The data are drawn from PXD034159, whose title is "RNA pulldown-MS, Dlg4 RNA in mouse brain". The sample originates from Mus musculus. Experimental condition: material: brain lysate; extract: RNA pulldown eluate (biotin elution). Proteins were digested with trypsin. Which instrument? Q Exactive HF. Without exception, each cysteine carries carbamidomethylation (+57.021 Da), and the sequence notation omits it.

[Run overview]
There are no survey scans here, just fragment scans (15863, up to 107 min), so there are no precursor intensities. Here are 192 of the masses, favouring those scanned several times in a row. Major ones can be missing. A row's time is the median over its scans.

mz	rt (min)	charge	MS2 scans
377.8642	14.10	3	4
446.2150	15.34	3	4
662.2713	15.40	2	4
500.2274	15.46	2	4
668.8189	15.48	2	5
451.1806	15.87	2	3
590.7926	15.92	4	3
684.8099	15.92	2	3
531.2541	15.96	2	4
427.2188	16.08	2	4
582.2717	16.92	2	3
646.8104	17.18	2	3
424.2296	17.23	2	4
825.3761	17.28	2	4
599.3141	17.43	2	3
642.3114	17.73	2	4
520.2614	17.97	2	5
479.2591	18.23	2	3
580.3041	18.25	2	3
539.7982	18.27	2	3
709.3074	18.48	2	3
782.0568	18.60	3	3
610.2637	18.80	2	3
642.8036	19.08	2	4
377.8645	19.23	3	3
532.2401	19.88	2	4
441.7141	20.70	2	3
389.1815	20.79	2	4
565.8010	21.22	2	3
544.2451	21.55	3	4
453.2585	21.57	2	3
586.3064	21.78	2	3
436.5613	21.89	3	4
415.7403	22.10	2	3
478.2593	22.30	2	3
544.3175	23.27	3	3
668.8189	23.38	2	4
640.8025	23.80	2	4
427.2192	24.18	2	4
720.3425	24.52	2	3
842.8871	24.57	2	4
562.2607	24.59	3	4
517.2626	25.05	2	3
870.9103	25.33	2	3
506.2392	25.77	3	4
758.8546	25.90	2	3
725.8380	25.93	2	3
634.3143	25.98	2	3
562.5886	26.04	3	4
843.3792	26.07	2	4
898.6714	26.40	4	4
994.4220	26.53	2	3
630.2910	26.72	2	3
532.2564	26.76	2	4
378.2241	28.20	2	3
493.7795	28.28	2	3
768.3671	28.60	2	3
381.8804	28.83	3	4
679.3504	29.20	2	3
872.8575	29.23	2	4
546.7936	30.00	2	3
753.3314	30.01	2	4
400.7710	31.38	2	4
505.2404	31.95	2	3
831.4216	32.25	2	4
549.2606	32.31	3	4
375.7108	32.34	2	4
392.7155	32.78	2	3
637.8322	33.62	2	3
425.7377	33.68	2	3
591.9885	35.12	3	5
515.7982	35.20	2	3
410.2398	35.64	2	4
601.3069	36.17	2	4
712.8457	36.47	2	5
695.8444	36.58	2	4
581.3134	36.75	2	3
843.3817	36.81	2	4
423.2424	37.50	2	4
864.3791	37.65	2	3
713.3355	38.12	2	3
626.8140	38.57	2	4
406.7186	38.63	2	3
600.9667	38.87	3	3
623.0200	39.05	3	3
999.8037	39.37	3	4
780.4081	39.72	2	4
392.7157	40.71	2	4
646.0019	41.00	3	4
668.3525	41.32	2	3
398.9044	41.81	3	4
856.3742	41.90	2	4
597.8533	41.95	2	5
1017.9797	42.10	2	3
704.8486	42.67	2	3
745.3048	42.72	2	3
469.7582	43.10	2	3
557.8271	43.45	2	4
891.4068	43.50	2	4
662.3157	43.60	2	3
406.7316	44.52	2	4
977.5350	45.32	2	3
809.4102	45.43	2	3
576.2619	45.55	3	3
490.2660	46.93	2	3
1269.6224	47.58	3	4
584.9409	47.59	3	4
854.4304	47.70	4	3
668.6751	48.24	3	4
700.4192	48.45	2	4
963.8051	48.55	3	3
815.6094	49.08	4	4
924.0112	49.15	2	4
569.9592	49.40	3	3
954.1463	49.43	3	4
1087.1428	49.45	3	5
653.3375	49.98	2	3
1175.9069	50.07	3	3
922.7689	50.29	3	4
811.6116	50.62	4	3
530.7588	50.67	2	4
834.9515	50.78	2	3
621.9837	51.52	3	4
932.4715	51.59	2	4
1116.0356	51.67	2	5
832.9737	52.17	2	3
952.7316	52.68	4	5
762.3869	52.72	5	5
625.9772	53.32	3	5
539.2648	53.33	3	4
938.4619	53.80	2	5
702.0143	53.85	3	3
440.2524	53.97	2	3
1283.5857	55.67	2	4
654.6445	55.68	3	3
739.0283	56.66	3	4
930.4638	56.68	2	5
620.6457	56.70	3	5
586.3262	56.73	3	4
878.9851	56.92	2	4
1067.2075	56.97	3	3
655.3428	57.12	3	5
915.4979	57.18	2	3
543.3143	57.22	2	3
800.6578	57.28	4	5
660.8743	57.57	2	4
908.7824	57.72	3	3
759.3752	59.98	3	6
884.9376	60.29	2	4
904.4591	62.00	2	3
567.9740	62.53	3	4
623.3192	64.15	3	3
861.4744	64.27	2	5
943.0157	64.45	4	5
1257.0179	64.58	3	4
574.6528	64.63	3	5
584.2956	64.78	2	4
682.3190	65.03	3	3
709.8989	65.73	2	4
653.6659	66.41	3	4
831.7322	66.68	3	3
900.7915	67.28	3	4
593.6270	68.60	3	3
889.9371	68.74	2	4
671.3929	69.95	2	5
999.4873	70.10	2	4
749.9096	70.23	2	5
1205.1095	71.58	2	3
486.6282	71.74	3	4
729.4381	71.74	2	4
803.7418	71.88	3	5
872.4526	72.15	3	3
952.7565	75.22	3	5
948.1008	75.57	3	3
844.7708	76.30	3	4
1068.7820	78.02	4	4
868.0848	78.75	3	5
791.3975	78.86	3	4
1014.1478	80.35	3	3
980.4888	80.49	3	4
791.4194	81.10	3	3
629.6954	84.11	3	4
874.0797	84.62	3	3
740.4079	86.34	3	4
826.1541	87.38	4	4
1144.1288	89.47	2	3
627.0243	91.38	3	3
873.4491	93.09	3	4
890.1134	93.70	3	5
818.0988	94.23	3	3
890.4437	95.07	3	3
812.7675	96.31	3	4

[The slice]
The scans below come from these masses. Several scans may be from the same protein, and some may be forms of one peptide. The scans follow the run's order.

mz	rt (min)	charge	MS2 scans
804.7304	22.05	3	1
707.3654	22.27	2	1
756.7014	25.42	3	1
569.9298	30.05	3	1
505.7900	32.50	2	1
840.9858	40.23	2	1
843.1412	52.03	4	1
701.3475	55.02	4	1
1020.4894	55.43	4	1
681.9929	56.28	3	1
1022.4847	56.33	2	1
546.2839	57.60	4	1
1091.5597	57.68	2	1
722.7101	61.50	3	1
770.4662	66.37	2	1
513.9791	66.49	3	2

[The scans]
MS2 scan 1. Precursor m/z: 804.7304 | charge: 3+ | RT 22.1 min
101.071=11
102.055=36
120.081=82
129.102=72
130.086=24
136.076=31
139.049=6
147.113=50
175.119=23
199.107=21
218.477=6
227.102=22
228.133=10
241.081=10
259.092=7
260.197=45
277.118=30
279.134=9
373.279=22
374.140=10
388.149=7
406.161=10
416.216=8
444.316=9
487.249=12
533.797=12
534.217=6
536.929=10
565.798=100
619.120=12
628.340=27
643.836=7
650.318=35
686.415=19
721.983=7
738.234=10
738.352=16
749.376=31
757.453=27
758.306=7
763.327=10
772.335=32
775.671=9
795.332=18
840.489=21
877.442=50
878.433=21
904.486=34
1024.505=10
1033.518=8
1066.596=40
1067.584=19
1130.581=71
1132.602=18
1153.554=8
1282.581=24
Fragment assignments: 147.113 -> y1; 260.197 -> y2; 373.279 -> y3; 444.316 -> y4; 686.415 -> y6; 757.453 -> y7; 904.486 -> y8; 1033.518 -> y9; 1130.581 -> y10; 565.798 -> y10^2; 416.216 -> b4; 487.249 -> b5; 650.318 -> b6; 749.376 -> b7; 877.442 -> b8; 1024.505 -> b9; 1153.554 -> b10; 1282.581 -> b11; 129.102 -> y1-H2O; 130.086 -> y1-NH3; 840.489 -> y8-CH4SO; 533.797 -> y10-CH4SO^2; 199.107 -> int EP-CO; 227.102 -> int EP; 228.133 -> int VQ; 241.081 -> int EE-H2O; 259.092 -> int EE; 277.118 -> int FE; 388.149 -> int FEE-H2O; 406.161 -> int FEE; 534.217 -> int QFEE; 101.071 -> Imm-Q; 102.055 -> Imm-E; 120.081 -> Imm-F; 136.076 -> Imm-Y
Proposed sequence: KTGEAYVQFEEPEM(ox)ANQALLK, 0.99
Source protein: G-rich sequence factor 1 (Grsf1, Q8C5Q4)

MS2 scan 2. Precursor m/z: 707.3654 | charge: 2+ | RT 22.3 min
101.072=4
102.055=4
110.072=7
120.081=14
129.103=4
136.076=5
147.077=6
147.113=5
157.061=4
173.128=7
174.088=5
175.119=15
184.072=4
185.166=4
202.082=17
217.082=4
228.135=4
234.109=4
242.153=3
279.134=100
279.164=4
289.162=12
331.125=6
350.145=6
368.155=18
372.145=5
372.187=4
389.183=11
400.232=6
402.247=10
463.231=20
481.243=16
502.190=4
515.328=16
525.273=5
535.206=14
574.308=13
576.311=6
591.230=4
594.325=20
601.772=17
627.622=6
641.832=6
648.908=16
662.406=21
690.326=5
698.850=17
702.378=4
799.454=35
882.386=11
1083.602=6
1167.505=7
Fragment assignments: 175.119 -> y1; 289.162 -> y2; 402.247 -> y3; 515.328 -> y4; 662.406 -> y5; 799.454 -> y6; 400.232 -> y6^2; 1083.602 -> y9; 202.082 -> b2; 331.125 -> b3; 502.190 -> b5; 641.832 -> y11-NH3^2; 184.072 -> b2-H2O; 368.155 -> b7-NH3^2; 882.386 -> b8-NH3; 174.088 -> a2; 698.850 -> precursor-NH3^2; 217.082 -> int SE; 228.135 -> int LN; 102.055 -> Imm-E; 110.072 -> Imm-H; 120.081 -> Imm-F
Proposed sequence: NSENGIHFLLNR, 0.99
Source protein: G-rich sequence factor 1 (Grsf1, Q8C5Q4)

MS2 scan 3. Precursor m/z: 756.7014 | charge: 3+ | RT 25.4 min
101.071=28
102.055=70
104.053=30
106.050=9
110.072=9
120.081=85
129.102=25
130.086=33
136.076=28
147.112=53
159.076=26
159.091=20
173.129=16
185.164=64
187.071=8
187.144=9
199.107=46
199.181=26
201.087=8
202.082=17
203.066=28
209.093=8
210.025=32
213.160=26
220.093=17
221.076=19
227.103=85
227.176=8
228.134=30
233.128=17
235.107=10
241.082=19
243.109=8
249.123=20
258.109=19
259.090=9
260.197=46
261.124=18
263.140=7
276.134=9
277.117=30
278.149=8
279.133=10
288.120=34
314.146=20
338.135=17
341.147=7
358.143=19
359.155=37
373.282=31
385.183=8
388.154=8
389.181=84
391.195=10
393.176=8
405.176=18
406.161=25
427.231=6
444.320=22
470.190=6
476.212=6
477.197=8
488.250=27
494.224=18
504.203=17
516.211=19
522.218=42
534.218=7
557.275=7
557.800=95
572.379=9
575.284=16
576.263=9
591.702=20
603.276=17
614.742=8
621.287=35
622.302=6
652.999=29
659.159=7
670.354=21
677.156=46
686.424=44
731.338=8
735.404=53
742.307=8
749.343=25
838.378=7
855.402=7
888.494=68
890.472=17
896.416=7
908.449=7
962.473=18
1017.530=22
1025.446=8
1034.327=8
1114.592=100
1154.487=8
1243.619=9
Compared with scan 1, this peptide measures about 144.09 Da lighter. Recurring here: that scan's y1, y2, y3, y4 and y6.
Fragment assignments: 147.112 -> y1; 260.197 -> y2; 373.282 -> y3; 187.144 -> y3^2; 444.320 -> y4; 572.379 -> y5; 686.424 -> y6; 888.494 -> y8; 1017.530 -> y9; 1114.592 -> y10; 557.800 -> y10^2; 1243.619 -> y11; 159.076 -> b2; 288.120 -> b3; 359.155 -> b4; 522.218 -> b5; 621.287 -> b6; 749.343 -> b7; 896.416 -> b8; 1025.446 -> b9; 1154.487 -> b10; 129.102 -> y1-H2O; 130.086 -> y1-NH3; 341.147 -> b4-H2O; 504.203 -> b5-H2O; 603.276 -> b6-H2O; 731.338 -> b7-H2O; 494.224 -> a5; 187.071 -> int GE; 199.107 -> int EP-CO; 199.181 -> int LL-CO; 201.087 -> int EA; 209.093 -> int EP-H2O; 227.103 -> int EP; 227.176 -> int LL; 228.134 -> int VQ; 235.107 -> int AY; 241.082 -> int EE-H2O; 243.109 -> int NQ; 249.123 -> int FE-CO; 258.109 -> int GEA; 259.090 -> int EE; 263.140 -> int YV; 276.134 -> int QF; 277.117 -> int FE; 314.146 -> int ANQ; 358.143 -> int PEM; 385.183 -> int ANQA; 391.195 -> int YVQ; 405.176 -> int QFE; 406.161 -> int FEE; 427.231 -> int NQAL; 534.218 -> int QFEE; 101.071 -> Imm-Q; 102.055 -> Imm-E; 104.053 -> Imm-M; 120.081 -> Imm-F; 136.076 -> Imm-Y
Proposed sequence: TGEAYVQFEEPEMANQALLK, 0.99
Source protein: G-rich sequence factor 1 (Grsf1, Q8C5Q4)

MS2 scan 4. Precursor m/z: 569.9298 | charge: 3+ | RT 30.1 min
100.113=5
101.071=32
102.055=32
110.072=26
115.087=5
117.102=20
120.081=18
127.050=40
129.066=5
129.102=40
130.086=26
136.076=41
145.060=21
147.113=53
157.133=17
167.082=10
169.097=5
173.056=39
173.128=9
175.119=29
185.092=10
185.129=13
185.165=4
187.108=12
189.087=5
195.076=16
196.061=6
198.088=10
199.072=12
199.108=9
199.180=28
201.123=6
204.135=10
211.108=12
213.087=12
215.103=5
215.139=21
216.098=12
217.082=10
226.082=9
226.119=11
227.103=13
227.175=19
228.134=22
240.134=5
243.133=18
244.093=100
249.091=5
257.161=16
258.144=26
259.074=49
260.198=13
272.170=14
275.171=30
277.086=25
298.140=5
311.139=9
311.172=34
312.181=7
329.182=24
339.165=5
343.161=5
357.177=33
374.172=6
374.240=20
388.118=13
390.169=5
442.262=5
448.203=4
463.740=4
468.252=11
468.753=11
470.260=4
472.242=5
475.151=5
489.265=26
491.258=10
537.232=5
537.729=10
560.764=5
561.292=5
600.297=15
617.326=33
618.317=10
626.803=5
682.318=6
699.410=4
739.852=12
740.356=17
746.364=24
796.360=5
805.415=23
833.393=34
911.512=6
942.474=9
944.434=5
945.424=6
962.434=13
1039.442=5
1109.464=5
Fragment assignments: 147.113 -> y1; 275.171 -> y2; 374.240 -> y3; 489.265 -> y4; 617.326 -> y5; 746.364 -> y6; 833.393 -> y7; 962.434 -> y8; 1109.464 -> y9; 173.056 -> b2; 244.093 -> b3; 357.177 -> b4; 470.260 -> b5; 129.102 -> y1-H2O; 130.086 -> y1-NH3; 257.161 -> y2-H2O; 258.144 -> y2-NH3; 472.242 -> y4-NH3; 600.297 -> y5-NH3; 944.434 -> y8-H2O; 945.424 -> y8-NH3; 226.082 -> b3-H2O; 339.165 -> b4-H2O; 145.060 -> a2; 216.098 -> a3; 329.182 -> a4; 442.262 -> a5; 343.161 -> int QDV; 390.169 -> int IEM(ox); 101.071 -> Imm-Q; 102.055 -> Imm-E
Proposed sequence: GDALIEM(ox)ESEQDVQK, 0.99
Source protein: G-rich sequence factor 1 (Grsf1, Q8C5Q4)

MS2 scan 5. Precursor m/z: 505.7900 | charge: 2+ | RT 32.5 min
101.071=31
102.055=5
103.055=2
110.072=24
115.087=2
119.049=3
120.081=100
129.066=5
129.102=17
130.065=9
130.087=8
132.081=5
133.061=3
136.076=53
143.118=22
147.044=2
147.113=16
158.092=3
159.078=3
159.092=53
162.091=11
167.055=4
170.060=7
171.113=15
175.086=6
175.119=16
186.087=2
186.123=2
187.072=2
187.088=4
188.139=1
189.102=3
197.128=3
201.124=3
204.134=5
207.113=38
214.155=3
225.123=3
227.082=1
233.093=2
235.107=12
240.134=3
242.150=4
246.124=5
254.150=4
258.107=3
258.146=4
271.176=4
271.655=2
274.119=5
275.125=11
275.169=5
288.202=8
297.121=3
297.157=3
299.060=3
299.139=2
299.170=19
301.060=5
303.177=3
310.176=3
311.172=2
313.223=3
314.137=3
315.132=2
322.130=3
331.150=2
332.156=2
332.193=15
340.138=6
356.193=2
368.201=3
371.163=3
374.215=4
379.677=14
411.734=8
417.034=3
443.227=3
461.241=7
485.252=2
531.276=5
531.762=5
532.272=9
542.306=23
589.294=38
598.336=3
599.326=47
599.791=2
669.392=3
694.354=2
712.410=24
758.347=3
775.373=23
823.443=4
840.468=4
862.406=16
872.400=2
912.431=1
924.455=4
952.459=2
Fragment assignments: 175.119 -> y1; 303.177 -> y3; 374.215 -> y4; 542.306 -> y6; 271.655 -> y6^2; 599.326 -> y7; 712.410 -> y8; 840.468 -> y9; 171.113 -> b2; 299.170 -> b3; 158.092 -> y1-NH3; 823.443 -> y9-NH3; 143.118 -> a2; 271.176 -> a3; 240.134 -> int PAA; 297.157 -> int GPAA; 311.172 -> int PAAA; 101.071 -> Imm-Q
Proposed sequence: GLQLGPAAAGR, 0.99
Source protein: G-rich sequence factor 1 (Grsf1, Q8C5Q4)

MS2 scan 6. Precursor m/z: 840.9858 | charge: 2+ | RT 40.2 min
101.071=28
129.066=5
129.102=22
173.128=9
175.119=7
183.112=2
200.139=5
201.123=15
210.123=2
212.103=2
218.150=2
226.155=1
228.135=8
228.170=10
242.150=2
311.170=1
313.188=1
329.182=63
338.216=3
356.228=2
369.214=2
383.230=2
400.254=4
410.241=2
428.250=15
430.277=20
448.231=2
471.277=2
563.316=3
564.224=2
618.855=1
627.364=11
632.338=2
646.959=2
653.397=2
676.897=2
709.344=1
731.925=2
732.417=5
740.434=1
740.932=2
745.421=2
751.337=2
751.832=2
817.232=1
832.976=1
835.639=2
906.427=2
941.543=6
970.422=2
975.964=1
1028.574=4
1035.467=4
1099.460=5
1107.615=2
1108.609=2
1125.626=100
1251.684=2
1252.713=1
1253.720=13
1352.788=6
Fragment assignments: 175.119 -> y1; 430.277 -> y4; 632.338 -> y6; 745.421 -> y7; 941.543 -> y9; 471.277 -> y9^2; 1028.574 -> y10; 1125.626 -> y11; 563.316 -> y11^2; 1253.720 -> y12; 627.364 -> y12^2; 1352.788 -> y13; 676.897 -> y13^2; 740.932 -> y14^2; 201.123 -> b2; 329.182 -> b3; 428.250 -> b4; 653.397 -> b6; 740.434 -> b7; 1251.684 -> b12; 356.228 -> y3-NH3; 1107.615 -> y11-H2O; 1108.609 -> y11-NH3; 618.855 -> y12-NH3^2; 731.925 -> y14-H2O^2; 732.417 -> y14-NH3^2; 183.112 -> b2-H2O; 311.170 -> b3-H2O; 410.241 -> b4-H2O; 173.128 -> a2; 400.254 -> a4; 200.139 -> int QV-CO; 226.155 -> int KP; 228.135 -> int QV; 228.170 -> int VK; 242.150 -> int LQ; 313.188 -> int KPS; 101.071 -> Imm-Q
Proposed sequence: SLQVKPSPVLSDGVVR, 0.99
Source protein: G-rich sequence factor 1 (Grsf1, Q8C5Q4)

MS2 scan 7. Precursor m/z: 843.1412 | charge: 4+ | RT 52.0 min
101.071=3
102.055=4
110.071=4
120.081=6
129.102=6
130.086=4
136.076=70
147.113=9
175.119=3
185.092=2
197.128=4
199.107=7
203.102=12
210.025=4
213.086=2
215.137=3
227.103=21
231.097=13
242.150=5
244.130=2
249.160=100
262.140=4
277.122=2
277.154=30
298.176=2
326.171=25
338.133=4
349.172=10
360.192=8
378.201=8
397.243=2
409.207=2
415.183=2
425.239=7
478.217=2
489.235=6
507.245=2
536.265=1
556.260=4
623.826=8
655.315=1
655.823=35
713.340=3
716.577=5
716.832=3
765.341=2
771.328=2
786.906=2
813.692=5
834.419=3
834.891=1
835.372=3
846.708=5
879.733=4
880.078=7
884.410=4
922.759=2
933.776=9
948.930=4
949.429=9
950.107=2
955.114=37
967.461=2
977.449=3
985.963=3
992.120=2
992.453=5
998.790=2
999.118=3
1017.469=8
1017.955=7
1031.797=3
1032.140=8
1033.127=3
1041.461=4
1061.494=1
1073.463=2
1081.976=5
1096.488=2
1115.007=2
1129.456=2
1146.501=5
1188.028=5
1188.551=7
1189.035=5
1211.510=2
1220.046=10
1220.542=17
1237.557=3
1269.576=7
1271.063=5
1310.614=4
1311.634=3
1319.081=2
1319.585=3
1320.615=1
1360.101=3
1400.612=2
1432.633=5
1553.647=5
Fragment assignments: 147.113 -> y1; 262.140 -> y2; 349.172 -> y3; 478.217 -> y4; 1041.461 -> y9; 655.823 -> y11^2; 713.340 -> y12^2; 834.891 -> y14^2; 884.410 -> y15^2; 948.930 -> y16^2; 1017.469 -> y17^2; 1081.976 -> y18^2; 1146.501 -> y19^2; 1220.046 -> y20^2; 813.692 -> y20^3; 1269.576 -> y21^2; 846.708 -> y21^3; 879.733 -> y22^3; 922.759 -> y23^3; 955.114 -> y24^3; 1031.797 -> y26^3; 277.154 -> b2; 378.201 -> b3; 507.245 -> b4; 129.102 -> y1-H2O; 130.086 -> y1-NH3; 244.130 -> y2-H2O; 231.097 -> y4-NH3^2; 623.826 -> y11-CH4SO^2; 1073.463 -> y18-NH3^2; 1211.510 -> y20-NH3^2; 1310.614 -> y22-NH3^2; 360.192 -> b3-H2O; 489.235 -> b4-H2O; 249.160 -> a2; 197.128 -> int IT-H2O; 199.107 -> int EP-CO; 215.137 -> int IT; 227.103 -> int EP; 326.171 -> int PEV; 425.239 -> int PEVV; 102.055 -> Imm-E; 110.071 -> Imm-H; 120.081 -> Imm-F; 136.076 -> Imm-Y; 949.429 -> y16^2 iso1; 1032.140 -> y26^3 iso1; 1220.542 -> y20^2 iso1
Proposed sequence: YITEPEVVFEEHEVNEDIRPM(ox)TAFESDK, 0.99
Source protein: G-rich sequence factor 1 (Grsf1, Q8C5Q4)

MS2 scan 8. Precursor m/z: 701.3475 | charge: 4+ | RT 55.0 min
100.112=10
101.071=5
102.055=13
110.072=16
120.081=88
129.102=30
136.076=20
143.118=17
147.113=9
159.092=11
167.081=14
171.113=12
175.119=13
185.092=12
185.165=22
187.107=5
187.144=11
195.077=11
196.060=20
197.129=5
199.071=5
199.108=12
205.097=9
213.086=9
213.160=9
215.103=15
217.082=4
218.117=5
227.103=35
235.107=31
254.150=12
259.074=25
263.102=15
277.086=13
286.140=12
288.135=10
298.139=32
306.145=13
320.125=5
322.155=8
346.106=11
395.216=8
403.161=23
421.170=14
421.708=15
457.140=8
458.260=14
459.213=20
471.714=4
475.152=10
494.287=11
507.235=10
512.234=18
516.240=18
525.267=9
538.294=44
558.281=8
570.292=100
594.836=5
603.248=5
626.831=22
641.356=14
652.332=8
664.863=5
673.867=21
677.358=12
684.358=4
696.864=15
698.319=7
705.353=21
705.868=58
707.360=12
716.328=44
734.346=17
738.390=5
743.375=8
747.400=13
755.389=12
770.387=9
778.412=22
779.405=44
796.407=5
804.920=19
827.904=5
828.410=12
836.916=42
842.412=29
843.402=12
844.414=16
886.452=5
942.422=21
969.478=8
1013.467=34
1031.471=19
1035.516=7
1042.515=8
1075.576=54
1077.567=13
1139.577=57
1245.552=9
Fragment assignments: 175.119 -> y1; 322.155 -> y2; 459.213 -> y3; 558.281 -> y4; 705.353 -> y5; 842.412 -> y6; 421.708 -> y6^2; 1042.515 -> y8; 1139.577 -> y9; 570.292 -> y9^2; 626.831 -> y10^2; 677.358 -> y11^2; 705.868 -> y12^2; 779.405 -> y13^2; 836.916 -> y14^2; 886.452 -> y15^2; 277.086 -> b2; 734.346 -> b6; 1031.471 -> b9; 516.240 -> b9^2; 1245.552 -> b11; 395.216 -> y3-CH4SO; 494.287 -> y4-CH4SO; 641.356 -> y5-CH4SO; 778.412 -> y6-CH4SO; 1075.576 -> y9-CH4SO; 538.294 -> y9-CH4SO^2; 594.836 -> y10-CH4SO^2; 673.867 -> y12-CH4SO^2; 696.864 -> y12-H2O^2; 747.400 -> y13-CH4SO^2; 770.387 -> y13-H2O^2; 804.920 -> y14-CH4SO^2; 827.904 -> y14-H2O^2; 828.410 -> y14-NH3^2; 213.086 -> b2-CH4SO; 259.074 -> b2-H2O; 346.106 -> b3-H2O; 475.152 -> b4-H2O; 603.248 -> b5-H2O; 716.328 -> b6-H2O; 942.422 -> b8-H2O; 471.714 -> b8-H2O^2; 1013.467 -> b9-H2O; 507.235 -> b9-H2O^2; 102.055 -> a1; 143.118 -> int AV-CO; 167.081 -> int PS-H2O; 171.113 -> int AV; 185.092 -> int PS; 187.107 -> int VD-CO; 199.071 -> int SE-H2O; 199.108 -> int PE-CO; 205.097 -> int FG; 215.103 -> int VD; 217.082 -> int SE; 227.103 -> int PE; 235.107 -> int DF-CO; 263.102 -> int DF; 286.140 -> int AVD; 288.135 -> int FGT-H2O; 298.139 -> int PEA; 306.145 -> int FGT; 320.125 -> int DFG; 421.170 -> int DFGT; 458.260 -> int SEKL; 512.234 -> int PEAVD; 110.072 -> Imm-H; 120.081 -> Imm-F
Proposed sequence: EM(ox)SEKLPEAVDFGTLPSLHFVHM(ox)R, 0.99
Source protein: G-rich sequence factor 1 (Grsf1, Q8C5Q4)

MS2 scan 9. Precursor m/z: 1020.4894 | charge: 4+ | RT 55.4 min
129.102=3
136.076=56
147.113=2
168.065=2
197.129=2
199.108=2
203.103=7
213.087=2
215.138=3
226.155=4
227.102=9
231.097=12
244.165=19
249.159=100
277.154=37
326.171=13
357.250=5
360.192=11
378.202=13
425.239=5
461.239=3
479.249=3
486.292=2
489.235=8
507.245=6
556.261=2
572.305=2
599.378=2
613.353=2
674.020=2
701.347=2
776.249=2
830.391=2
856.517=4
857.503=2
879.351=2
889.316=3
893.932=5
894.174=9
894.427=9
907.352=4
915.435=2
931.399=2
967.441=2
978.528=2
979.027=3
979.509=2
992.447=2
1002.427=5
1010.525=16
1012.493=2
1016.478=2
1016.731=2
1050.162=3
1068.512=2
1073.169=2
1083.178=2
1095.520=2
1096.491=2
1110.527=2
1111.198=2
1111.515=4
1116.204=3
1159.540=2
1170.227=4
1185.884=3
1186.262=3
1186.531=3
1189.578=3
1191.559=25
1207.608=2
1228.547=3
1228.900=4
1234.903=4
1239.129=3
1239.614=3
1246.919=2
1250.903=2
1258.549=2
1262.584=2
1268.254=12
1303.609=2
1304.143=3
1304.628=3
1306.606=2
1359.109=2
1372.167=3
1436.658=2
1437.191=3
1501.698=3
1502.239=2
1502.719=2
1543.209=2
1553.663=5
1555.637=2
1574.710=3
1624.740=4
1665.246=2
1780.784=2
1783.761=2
Against scan 7, the neutral mass is about 709.39 Da heavier. The peaks in common include that scan's b2, b3, b4 and y1. Moved by the same mass, divided by the ion's charge: scan 7's y11^2 to 1010.525 (y17^2 here), y14^2 to 1189.578 (y20^2 here), y17^2 to 1372.167 (y23^2 here), y20^3 to 1050.162 (y26^3 here), y21^3 to 1083.178 (y27^3 here).
Fragment assignments: 147.113 -> y1; 244.165 -> y2; 357.250 -> y3; 486.292 -> y4; 599.378 -> y5; 856.517 -> y7; 1010.525 -> y17^2; 674.020 -> y17^3; 1189.578 -> y20^2; 1372.167 -> y23^2; 1050.162 -> y26^3; 1083.178 -> y27^3; 1116.204 -> y28^3; 277.154 -> b2; 378.202 -> b3; 507.245 -> b4; 129.102 -> y1-H2O; 226.155 -> y2-H2O; 978.528 -> y17-CH4SO^2; 360.192 -> b3-H2O; 489.235 -> b4-H2O; 249.159 -> a2; 479.249 -> a4; 197.129 -> int IT-H2O; 199.108 -> int EP-CO; 203.103 -> int TE-CO; 213.087 -> int TE-H2O; 215.138 -> int IT; 227.102 -> int EP; 231.097 -> int TE; 326.171 -> int PEV; 425.239 -> int PEVV; 572.305 -> int PEVVF; 701.347 -> int PEVVFE; 136.076 -> Imm-Y; 979.027 -> y17-CH4SO^2 iso1
Proposed sequence: YITEPEVVFEEHEVNEDIRPM(ox)TAFESDKEIELPK, 0.99
Source protein: G-rich sequence factor 1 (Grsf1, Q8C5Q4)

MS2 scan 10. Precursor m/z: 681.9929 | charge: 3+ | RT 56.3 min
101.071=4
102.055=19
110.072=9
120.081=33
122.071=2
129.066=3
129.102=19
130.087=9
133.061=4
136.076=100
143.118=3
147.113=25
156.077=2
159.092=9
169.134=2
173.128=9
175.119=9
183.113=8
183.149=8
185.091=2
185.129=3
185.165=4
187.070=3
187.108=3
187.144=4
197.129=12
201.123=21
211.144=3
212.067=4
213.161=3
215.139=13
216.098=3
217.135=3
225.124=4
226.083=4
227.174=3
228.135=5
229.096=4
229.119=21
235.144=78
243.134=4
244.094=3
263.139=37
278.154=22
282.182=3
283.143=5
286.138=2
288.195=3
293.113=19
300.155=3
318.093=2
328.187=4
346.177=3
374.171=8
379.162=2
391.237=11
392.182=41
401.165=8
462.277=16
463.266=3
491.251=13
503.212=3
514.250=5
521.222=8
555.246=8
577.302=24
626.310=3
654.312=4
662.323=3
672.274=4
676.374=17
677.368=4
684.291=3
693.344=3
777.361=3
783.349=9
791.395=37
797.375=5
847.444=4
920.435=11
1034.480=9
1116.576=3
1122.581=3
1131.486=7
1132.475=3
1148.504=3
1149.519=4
Fragment assignments: 147.113 -> y1; 278.154 -> y2; 391.237 -> y3; 462.277 -> y4; 577.302 -> y5; 676.374 -> y6; 791.395 -> y7; 920.435 -> y8; 1034.480 -> y9; 777.361 -> y13^2; 263.139 -> b2; 392.182 -> b3; 491.251 -> b4; 654.312 -> b5; 783.349 -> b6; 129.102 -> y1-H2O; 130.087 -> y1-NH3; 1131.486 -> y10-NH3; 374.171 -> b3-H2O; 235.144 -> a2; 185.129 -> int AL; 187.070 -> int DA; 201.123 -> int VE-CO; 215.139 -> int EI-CO; 216.098 -> int NE-CO; 225.124 -> int EI-H2O; 226.083 -> int NE-H2O; 228.135 -> int IN; 229.119 -> int VE; 243.134 -> int EI; 244.094 -> int NE; 286.138 -> int VDA; 293.113 -> int YE; 300.155 -> int DAL; 328.187 -> int VEV; 401.165 -> int DVDA; 521.222 -> int EVYE; 102.055 -> Imm-E; 136.076 -> Imm-Y
Proposed sequence: YVEVYEINNEDVDALMK, 0.99
Source protein: G-rich sequence factor 1 (Grsf1, Q8C5Q4)

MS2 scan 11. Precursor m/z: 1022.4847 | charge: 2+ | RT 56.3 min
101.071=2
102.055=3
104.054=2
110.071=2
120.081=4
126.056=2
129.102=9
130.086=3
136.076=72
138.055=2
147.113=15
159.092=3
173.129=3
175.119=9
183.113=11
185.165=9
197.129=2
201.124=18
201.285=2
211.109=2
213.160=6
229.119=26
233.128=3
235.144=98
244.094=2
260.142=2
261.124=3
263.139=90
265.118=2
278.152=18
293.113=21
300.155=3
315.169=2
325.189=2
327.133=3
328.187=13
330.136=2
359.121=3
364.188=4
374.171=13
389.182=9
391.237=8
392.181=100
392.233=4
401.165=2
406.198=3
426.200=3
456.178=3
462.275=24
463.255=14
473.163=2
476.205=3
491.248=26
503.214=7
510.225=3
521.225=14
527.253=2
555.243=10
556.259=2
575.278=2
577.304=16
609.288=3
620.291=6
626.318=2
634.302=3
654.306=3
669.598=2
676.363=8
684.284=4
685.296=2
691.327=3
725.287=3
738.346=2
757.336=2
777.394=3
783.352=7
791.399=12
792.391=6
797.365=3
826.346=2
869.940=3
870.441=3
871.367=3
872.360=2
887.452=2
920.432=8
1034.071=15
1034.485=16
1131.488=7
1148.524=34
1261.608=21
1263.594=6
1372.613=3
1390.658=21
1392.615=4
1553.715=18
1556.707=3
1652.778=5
The same neutral mass as scan 10, in a different charge state and at about the same time. The peaks in common include scan 10's y2, y3, y4, y5, y6, y7, y8 and y9.
Fragment assignments: 147.113 -> y1; 278.152 -> y2; 391.237 -> y3; 462.275 -> y4; 577.304 -> y5; 676.363 -> y6; 791.399 -> y7; 920.432 -> y8; 1034.485 -> y9; 1148.524 -> y10; 1261.608 -> y11; 1390.658 -> y12; 1553.715 -> y13; 1652.778 -> y14; 263.139 -> b2; 392.181 -> b3; 491.248 -> b4; 654.306 -> b5; 783.352 -> b6; 129.102 -> y1-H2O; 130.086 -> y1-NH3; 260.142 -> y2-H2O; 261.124 -> y2-NH3; 1131.488 -> y10-NH3; 374.171 -> b3-H2O; 235.144 -> a2; 364.188 -> a3; 463.255 -> a4; 626.318 -> a5; 201.124 -> int VE-CO; 211.109 -> int VE-H2O; 229.119 -> int VE; 244.094 -> int NE; 265.118 -> int YE-CO; 293.113 -> int YE; 300.155 -> int DAL; 328.187 -> int VEV; 359.121 -> int NED; 401.165 -> int DVDA; 406.198 -> int YEI; 473.163 -> int NNED; 521.225 -> int EVYE; 102.055 -> Imm-E; 104.054 -> Imm-M; 136.076 -> Imm-Y
Proposed sequence: YVEVYEINNEDVDALMK, 0.99
Source protein: G-rich sequence factor 1 (Grsf1, Q8C5Q4)

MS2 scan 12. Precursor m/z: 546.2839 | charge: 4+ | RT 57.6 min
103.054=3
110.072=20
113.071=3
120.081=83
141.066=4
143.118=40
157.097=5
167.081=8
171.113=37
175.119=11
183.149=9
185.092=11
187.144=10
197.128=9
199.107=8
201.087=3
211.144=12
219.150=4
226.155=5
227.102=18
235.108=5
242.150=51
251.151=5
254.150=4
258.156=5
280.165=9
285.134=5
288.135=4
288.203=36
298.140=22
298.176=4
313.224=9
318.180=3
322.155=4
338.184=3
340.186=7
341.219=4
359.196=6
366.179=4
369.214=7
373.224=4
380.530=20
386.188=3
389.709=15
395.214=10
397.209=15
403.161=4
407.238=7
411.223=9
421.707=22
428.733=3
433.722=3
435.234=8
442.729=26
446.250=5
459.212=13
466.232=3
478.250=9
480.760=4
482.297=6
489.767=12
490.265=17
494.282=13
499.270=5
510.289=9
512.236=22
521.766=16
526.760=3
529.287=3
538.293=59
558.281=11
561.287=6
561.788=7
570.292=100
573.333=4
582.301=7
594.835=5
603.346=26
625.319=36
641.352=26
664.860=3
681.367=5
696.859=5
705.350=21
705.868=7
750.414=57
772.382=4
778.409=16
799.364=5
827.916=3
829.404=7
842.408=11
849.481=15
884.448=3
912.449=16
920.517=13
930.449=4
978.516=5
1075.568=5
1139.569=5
Against scan 8, this peptide measures about 620.25 Da lighter. Shared peaks include that scan's y3, y4, y5, y6, y6^2, y9, y9^2 and y12^2. Moved by the same mass: scan 8's b9 to 411.223 (b4 here).
Fragment assignments: 175.119 -> y1; 322.155 -> y2; 459.212 -> y3; 558.281 -> y4; 705.350 -> y5; 842.408 -> y6; 421.707 -> y6^2; 478.250 -> y7^2; 521.766 -> y8^2; 1139.569 -> y9; 570.292 -> y9^2; 380.530 -> y9^3; 705.868 -> y12^2; 211.144 -> b2; 340.186 -> b3; 411.223 -> b4; 510.289 -> b5; 625.319 -> b6; 772.382 -> b7; 829.404 -> b8; 930.449 -> b9; 258.156 -> y2-CH4SO; 395.214 -> y3-CH4SO; 494.282 -> y4-CH4SO; 641.352 -> y5-CH4SO; 778.409 -> y6-CH4SO; 389.709 -> y6-CH4SO^2; 446.250 -> y7-CH4SO^2; 489.767 -> y8-CH4SO^2; 538.293 -> y9-CH4SO^2; 561.287 -> y9-H2O^2; 696.859 -> y12-H2O^2; 827.916 -> y14-H2O^2; 912.449 -> b9-H2O; 183.149 -> a2; 482.297 -> a5; 280.165 -> int LPS-H2O; 298.140 -> int PEA; 298.176 -> int LPS; 338.184 -> int SLH; 369.214 -> int GTLP; 397.209 -> int PEAV; 435.234 -> int PSLH; 512.236 -> int PEAVD; 582.301 -> int PSLHF; 681.367 -> int PSLHFV; 110.072 -> Imm-H; 120.081 -> Imm-F; 561.788 -> y9-H2O^2 iso1
Proposed sequence: LPEAVDFGTLPSLHFVHM(ox)R, 0.99
Source protein: G-rich sequence factor 1 (Grsf1, Q8C5Q4)
Probable second peptide in the scan: GLAVFISDIR, charge 2, m/z 545.82; its peaks: 171.113 -> b2; 242.150 -> b3; 288.203 -> y2; 341.219 -> b4; 490.265 -> y4; 603.346 -> y5; 750.414 -> y6; 849.481 -> y7; 920.517 -> y8

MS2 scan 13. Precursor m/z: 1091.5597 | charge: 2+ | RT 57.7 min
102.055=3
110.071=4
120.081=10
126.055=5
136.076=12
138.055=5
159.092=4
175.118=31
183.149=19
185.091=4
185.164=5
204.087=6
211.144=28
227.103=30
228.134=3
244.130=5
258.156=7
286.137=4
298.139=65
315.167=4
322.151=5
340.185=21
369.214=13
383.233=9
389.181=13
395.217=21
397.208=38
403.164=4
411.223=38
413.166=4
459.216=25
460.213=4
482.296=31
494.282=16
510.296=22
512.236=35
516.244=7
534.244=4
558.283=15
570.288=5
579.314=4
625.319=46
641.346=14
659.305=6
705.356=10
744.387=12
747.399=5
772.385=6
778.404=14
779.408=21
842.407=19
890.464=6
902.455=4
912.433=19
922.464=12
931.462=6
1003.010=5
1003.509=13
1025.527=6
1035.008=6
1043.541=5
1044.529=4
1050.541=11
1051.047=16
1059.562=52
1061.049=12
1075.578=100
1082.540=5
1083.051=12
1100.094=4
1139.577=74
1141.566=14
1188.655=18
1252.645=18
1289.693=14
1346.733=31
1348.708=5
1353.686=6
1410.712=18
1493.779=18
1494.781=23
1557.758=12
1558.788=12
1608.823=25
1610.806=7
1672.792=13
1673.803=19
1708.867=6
The same neutral mass as scan 12, in a different charge state and at about the same time. Shared peaks include scan 12's y1, y2, y3, y4, y5, y6, y9 and y9^2.
Fragment assignments: 175.118 -> y1; 322.151 -> y2; 459.216 -> y3; 558.283 -> y4; 705.356 -> y5; 842.407 -> y6; 1139.577 -> y9; 570.288 -> y9^2; 1252.645 -> y10; 1353.686 -> y11; 1410.712 -> y12; 779.408 -> y13^2; 1035.008 -> y18^2; 211.144 -> b2; 340.185 -> b3; 411.223 -> b4; 510.296 -> b5; 625.319 -> b6; 772.385 -> b7; 1043.541 -> b10; 258.156 -> y2-CH4SO; 395.217 -> y3-CH4SO; 494.282 -> y4-CH4SO; 641.346 -> y5-CH4SO; 778.404 -> y6-CH4SO; 1075.578 -> y9-CH4SO; 1188.655 -> y10-CH4SO; 1346.733 -> y12-CH4SO; 747.399 -> y13-CH4SO^2; 1608.823 -> y14-CH4SO; 1003.010 -> y18-CH4SO^2; 912.433 -> b9-H2O; 1025.527 -> b10-H2O; 183.149 -> a2; 482.296 -> a5; 744.387 -> a7; 1059.562 -> precursor-CH4SO^2; 1082.540 -> precursor-H2O^2; 1083.051 -> precursor-NH3^2; 286.137 -> int AVD; 298.139 -> int PEA; 369.214 -> int GTLP; 397.208 -> int PEAV; 512.236 -> int PEAVD; 659.305 -> int PEAVDF; 102.055 -> Imm-E; 110.071 -> Imm-H; 120.081 -> Imm-F
Proposed sequence: LPEAVDFGTLPSLHFVHM(ox)R, 0.99
Source protein: G-rich sequence factor 1 (Grsf1, Q8C5Q4)

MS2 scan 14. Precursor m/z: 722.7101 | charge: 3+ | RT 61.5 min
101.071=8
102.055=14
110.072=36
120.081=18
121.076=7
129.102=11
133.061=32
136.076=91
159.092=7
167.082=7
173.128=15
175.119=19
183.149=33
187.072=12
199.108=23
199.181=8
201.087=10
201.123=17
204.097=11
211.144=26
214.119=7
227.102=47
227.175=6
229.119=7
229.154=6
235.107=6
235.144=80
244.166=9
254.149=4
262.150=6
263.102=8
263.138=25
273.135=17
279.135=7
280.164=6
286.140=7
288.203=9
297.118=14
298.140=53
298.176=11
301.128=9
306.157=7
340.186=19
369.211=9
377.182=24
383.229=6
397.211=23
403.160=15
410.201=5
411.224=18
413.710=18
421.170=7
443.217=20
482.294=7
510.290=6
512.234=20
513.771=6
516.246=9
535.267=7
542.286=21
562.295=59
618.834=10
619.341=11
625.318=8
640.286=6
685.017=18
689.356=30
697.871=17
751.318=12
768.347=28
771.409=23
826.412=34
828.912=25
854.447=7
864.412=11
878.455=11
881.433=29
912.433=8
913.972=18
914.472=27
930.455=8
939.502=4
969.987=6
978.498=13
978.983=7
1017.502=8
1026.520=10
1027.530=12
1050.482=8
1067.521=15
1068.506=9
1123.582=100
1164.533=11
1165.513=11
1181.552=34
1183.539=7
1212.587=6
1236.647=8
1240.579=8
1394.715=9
Relative to scan 13, the neutral mass is about 16.00 Da lighter. The peaks in common include that scan's b2, b3, b4, b5, b6 and y1. Moved by the same mass: scan 13's y2 to 306.157, y3 to 443.217, y4 to 542.286, y5 to 689.356, y6 to 826.412.
Fragment assignments: 175.119 -> y1; 306.157 -> y2; 443.217 -> y3; 542.286 -> y4; 689.356 -> y5; 826.412 -> y6; 413.710 -> y6^2; 939.502 -> y7; 1026.520 -> y8; 513.771 -> y8^2; 1123.582 -> y9; 562.295 -> y9^2; 1236.647 -> y10; 618.834 -> y10^2; 1394.715 -> y12; 697.871 -> y12^2; 771.409 -> y13^2; 828.912 -> y14^2; 878.455 -> y15^2; 913.972 -> y16^2; 978.498 -> y17^2; 685.017 -> y18^3; 211.144 -> b2; 340.186 -> b3; 411.224 -> b4; 510.290 -> b5; 625.318 -> b6; 930.455 -> b9; 263.138 -> y4-NH3^2; 969.987 -> y17-NH3^2; 912.433 -> b9-H2O; 183.149 -> a2; 383.229 -> a4; 482.294 -> a5; 173.128 -> int SL-CO; 199.108 -> int PE-CO; 201.087 -> int EA; 201.123 -> int SL; 227.102 -> int PE; 235.107 -> int DF-CO; 263.102 -> int DF; 280.164 -> int LPS-H2O; 286.140 -> int AVD; 298.140 -> int PEA; 298.176 -> int LPS; 369.211 -> int GTLP; 397.211 -> int PEAV; 421.170 -> int DFGT; 512.234 -> int PEAVD; 102.055 -> Imm-E; 110.072 -> Imm-H; 120.081 -> Imm-F; 619.341 -> y10^2 iso1; 914.472 -> y16^2 iso1; 1027.530 -> y8 iso1
Proposed sequence: LPEAVDFGTLPSLHFVHMR, 0.99
Source protein: G-rich sequence factor 1 (Grsf1, Q8C5Q4)

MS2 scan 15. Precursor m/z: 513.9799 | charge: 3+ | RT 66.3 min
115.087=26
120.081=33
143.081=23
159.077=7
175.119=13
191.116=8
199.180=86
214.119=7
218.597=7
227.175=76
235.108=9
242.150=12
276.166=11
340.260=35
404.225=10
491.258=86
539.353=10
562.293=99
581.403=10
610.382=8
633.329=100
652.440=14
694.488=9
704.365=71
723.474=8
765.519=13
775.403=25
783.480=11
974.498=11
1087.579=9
Fragment assignments: 175.119 -> y1; 276.166 -> y2; 404.225 -> y3; 491.258 -> y4; 562.293 -> y5; 633.329 -> y6; 704.365 -> y7; 775.403 -> y8; 974.498 -> y11; 1087.579 -> y12; 227.175 -> b2; 340.260 -> b3; 694.488 -> b7; 765.519 -> b8; 199.180 -> a2; 115.087 -> int AA-CO; 143.081 -> int AA; 159.077 -> int AS; 214.119 -> int AAA; 242.150 -> int LGA
Proposed sequence: LLLLLGAAAAAASQTR, 0.99
Source protein: G-rich sequence factor 1 (Grsf1, Q8C5Q4)

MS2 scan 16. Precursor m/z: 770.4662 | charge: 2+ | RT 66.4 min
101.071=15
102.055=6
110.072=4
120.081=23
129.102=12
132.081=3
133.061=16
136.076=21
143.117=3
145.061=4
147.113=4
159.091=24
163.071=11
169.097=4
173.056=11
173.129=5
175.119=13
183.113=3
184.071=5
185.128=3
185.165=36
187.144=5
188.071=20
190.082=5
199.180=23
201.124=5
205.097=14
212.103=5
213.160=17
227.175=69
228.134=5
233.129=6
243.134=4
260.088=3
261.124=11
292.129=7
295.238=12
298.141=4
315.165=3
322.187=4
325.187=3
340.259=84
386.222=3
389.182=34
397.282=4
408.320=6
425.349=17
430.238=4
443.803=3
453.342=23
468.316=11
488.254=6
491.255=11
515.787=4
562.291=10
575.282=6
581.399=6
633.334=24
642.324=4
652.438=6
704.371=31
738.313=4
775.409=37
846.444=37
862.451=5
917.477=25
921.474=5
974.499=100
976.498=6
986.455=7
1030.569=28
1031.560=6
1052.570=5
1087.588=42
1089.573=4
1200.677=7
The same neutral mass as scan 15, at another charge and at about the same time. Recurring here: scan 15's y1, y4, y5, y6, y7, y8, y11 and y12.
Fragment assignments: 175.119 -> y1; 491.255 -> y4; 562.291 -> y5; 633.334 -> y6; 704.371 -> y7; 775.409 -> y8; 846.444 -> y9; 917.477 -> y10; 974.499 -> y11; 1087.588 -> y12; 1200.677 -> y13; 227.175 -> b2; 340.259 -> b3; 453.342 -> b4; 386.222 -> y3-H2O; 199.180 -> a2; 425.349 -> a4; 397.282 -> int LLLG; 101.071 -> Imm-Q
Proposed sequence: LLLLLGAAAAAASQTR, 0.99
Source protein: G-rich sequence factor 1 (Grsf1, Q8C5Q4)

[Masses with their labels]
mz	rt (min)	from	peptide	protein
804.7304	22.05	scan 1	KTGEAYVQFEEPEM(ox)ANQALLK	Grsf1
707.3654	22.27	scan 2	NSENGIHFLLNR	Grsf1
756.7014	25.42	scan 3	TGEAYVQFEEPEMANQALLK	Grsf1
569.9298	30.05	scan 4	GDALIEM(ox)ESEQDVQK	Grsf1
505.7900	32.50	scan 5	GLQLGPAAAGR	Grsf1
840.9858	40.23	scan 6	SLQVKPSPVLSDGVVR	Grsf1
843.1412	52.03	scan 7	YITEPEVVFEEHEVNEDIRPM(ox)TAFESDK	Grsf1
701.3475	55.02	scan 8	EM(ox)SEKLPEAVDFGTLPSLHFVHM(ox)R	Grsf1
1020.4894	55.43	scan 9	YITEPEVVFEEHEVNEDIRPM(ox)TAFESDKEIELPK	Grsf1
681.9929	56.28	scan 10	YVEVYEINNEDVDALMK	Grsf1
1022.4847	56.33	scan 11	YVEVYEINNEDVDALMK	Grsf1
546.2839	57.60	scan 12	LPEAVDFGTLPSLHFVHM(ox)R	Grsf1
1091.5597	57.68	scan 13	LPEAVDFGTLPSLHFVHM(ox)R	Grsf1
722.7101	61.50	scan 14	LPEAVDFGTLPSLHFVHMR	Grsf1
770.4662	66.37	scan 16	LLLLLGAAAAAASQTR	Grsf1
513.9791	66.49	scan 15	LLLLLGAAAAAASQTR	Grsf1

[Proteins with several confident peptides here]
- Scans 1, 2, 3, 4, 5, 6, 7, 8, 9, 10, 11, 12, 13, 14, 15 and 16: 12 peptides of G-rich sequence factor 1 (Grsf1, Q8C5Q4). These scans cover residues 49-75, 176-187, 193-207, 220-252, 288-308 and 348-405 of its 479 residues.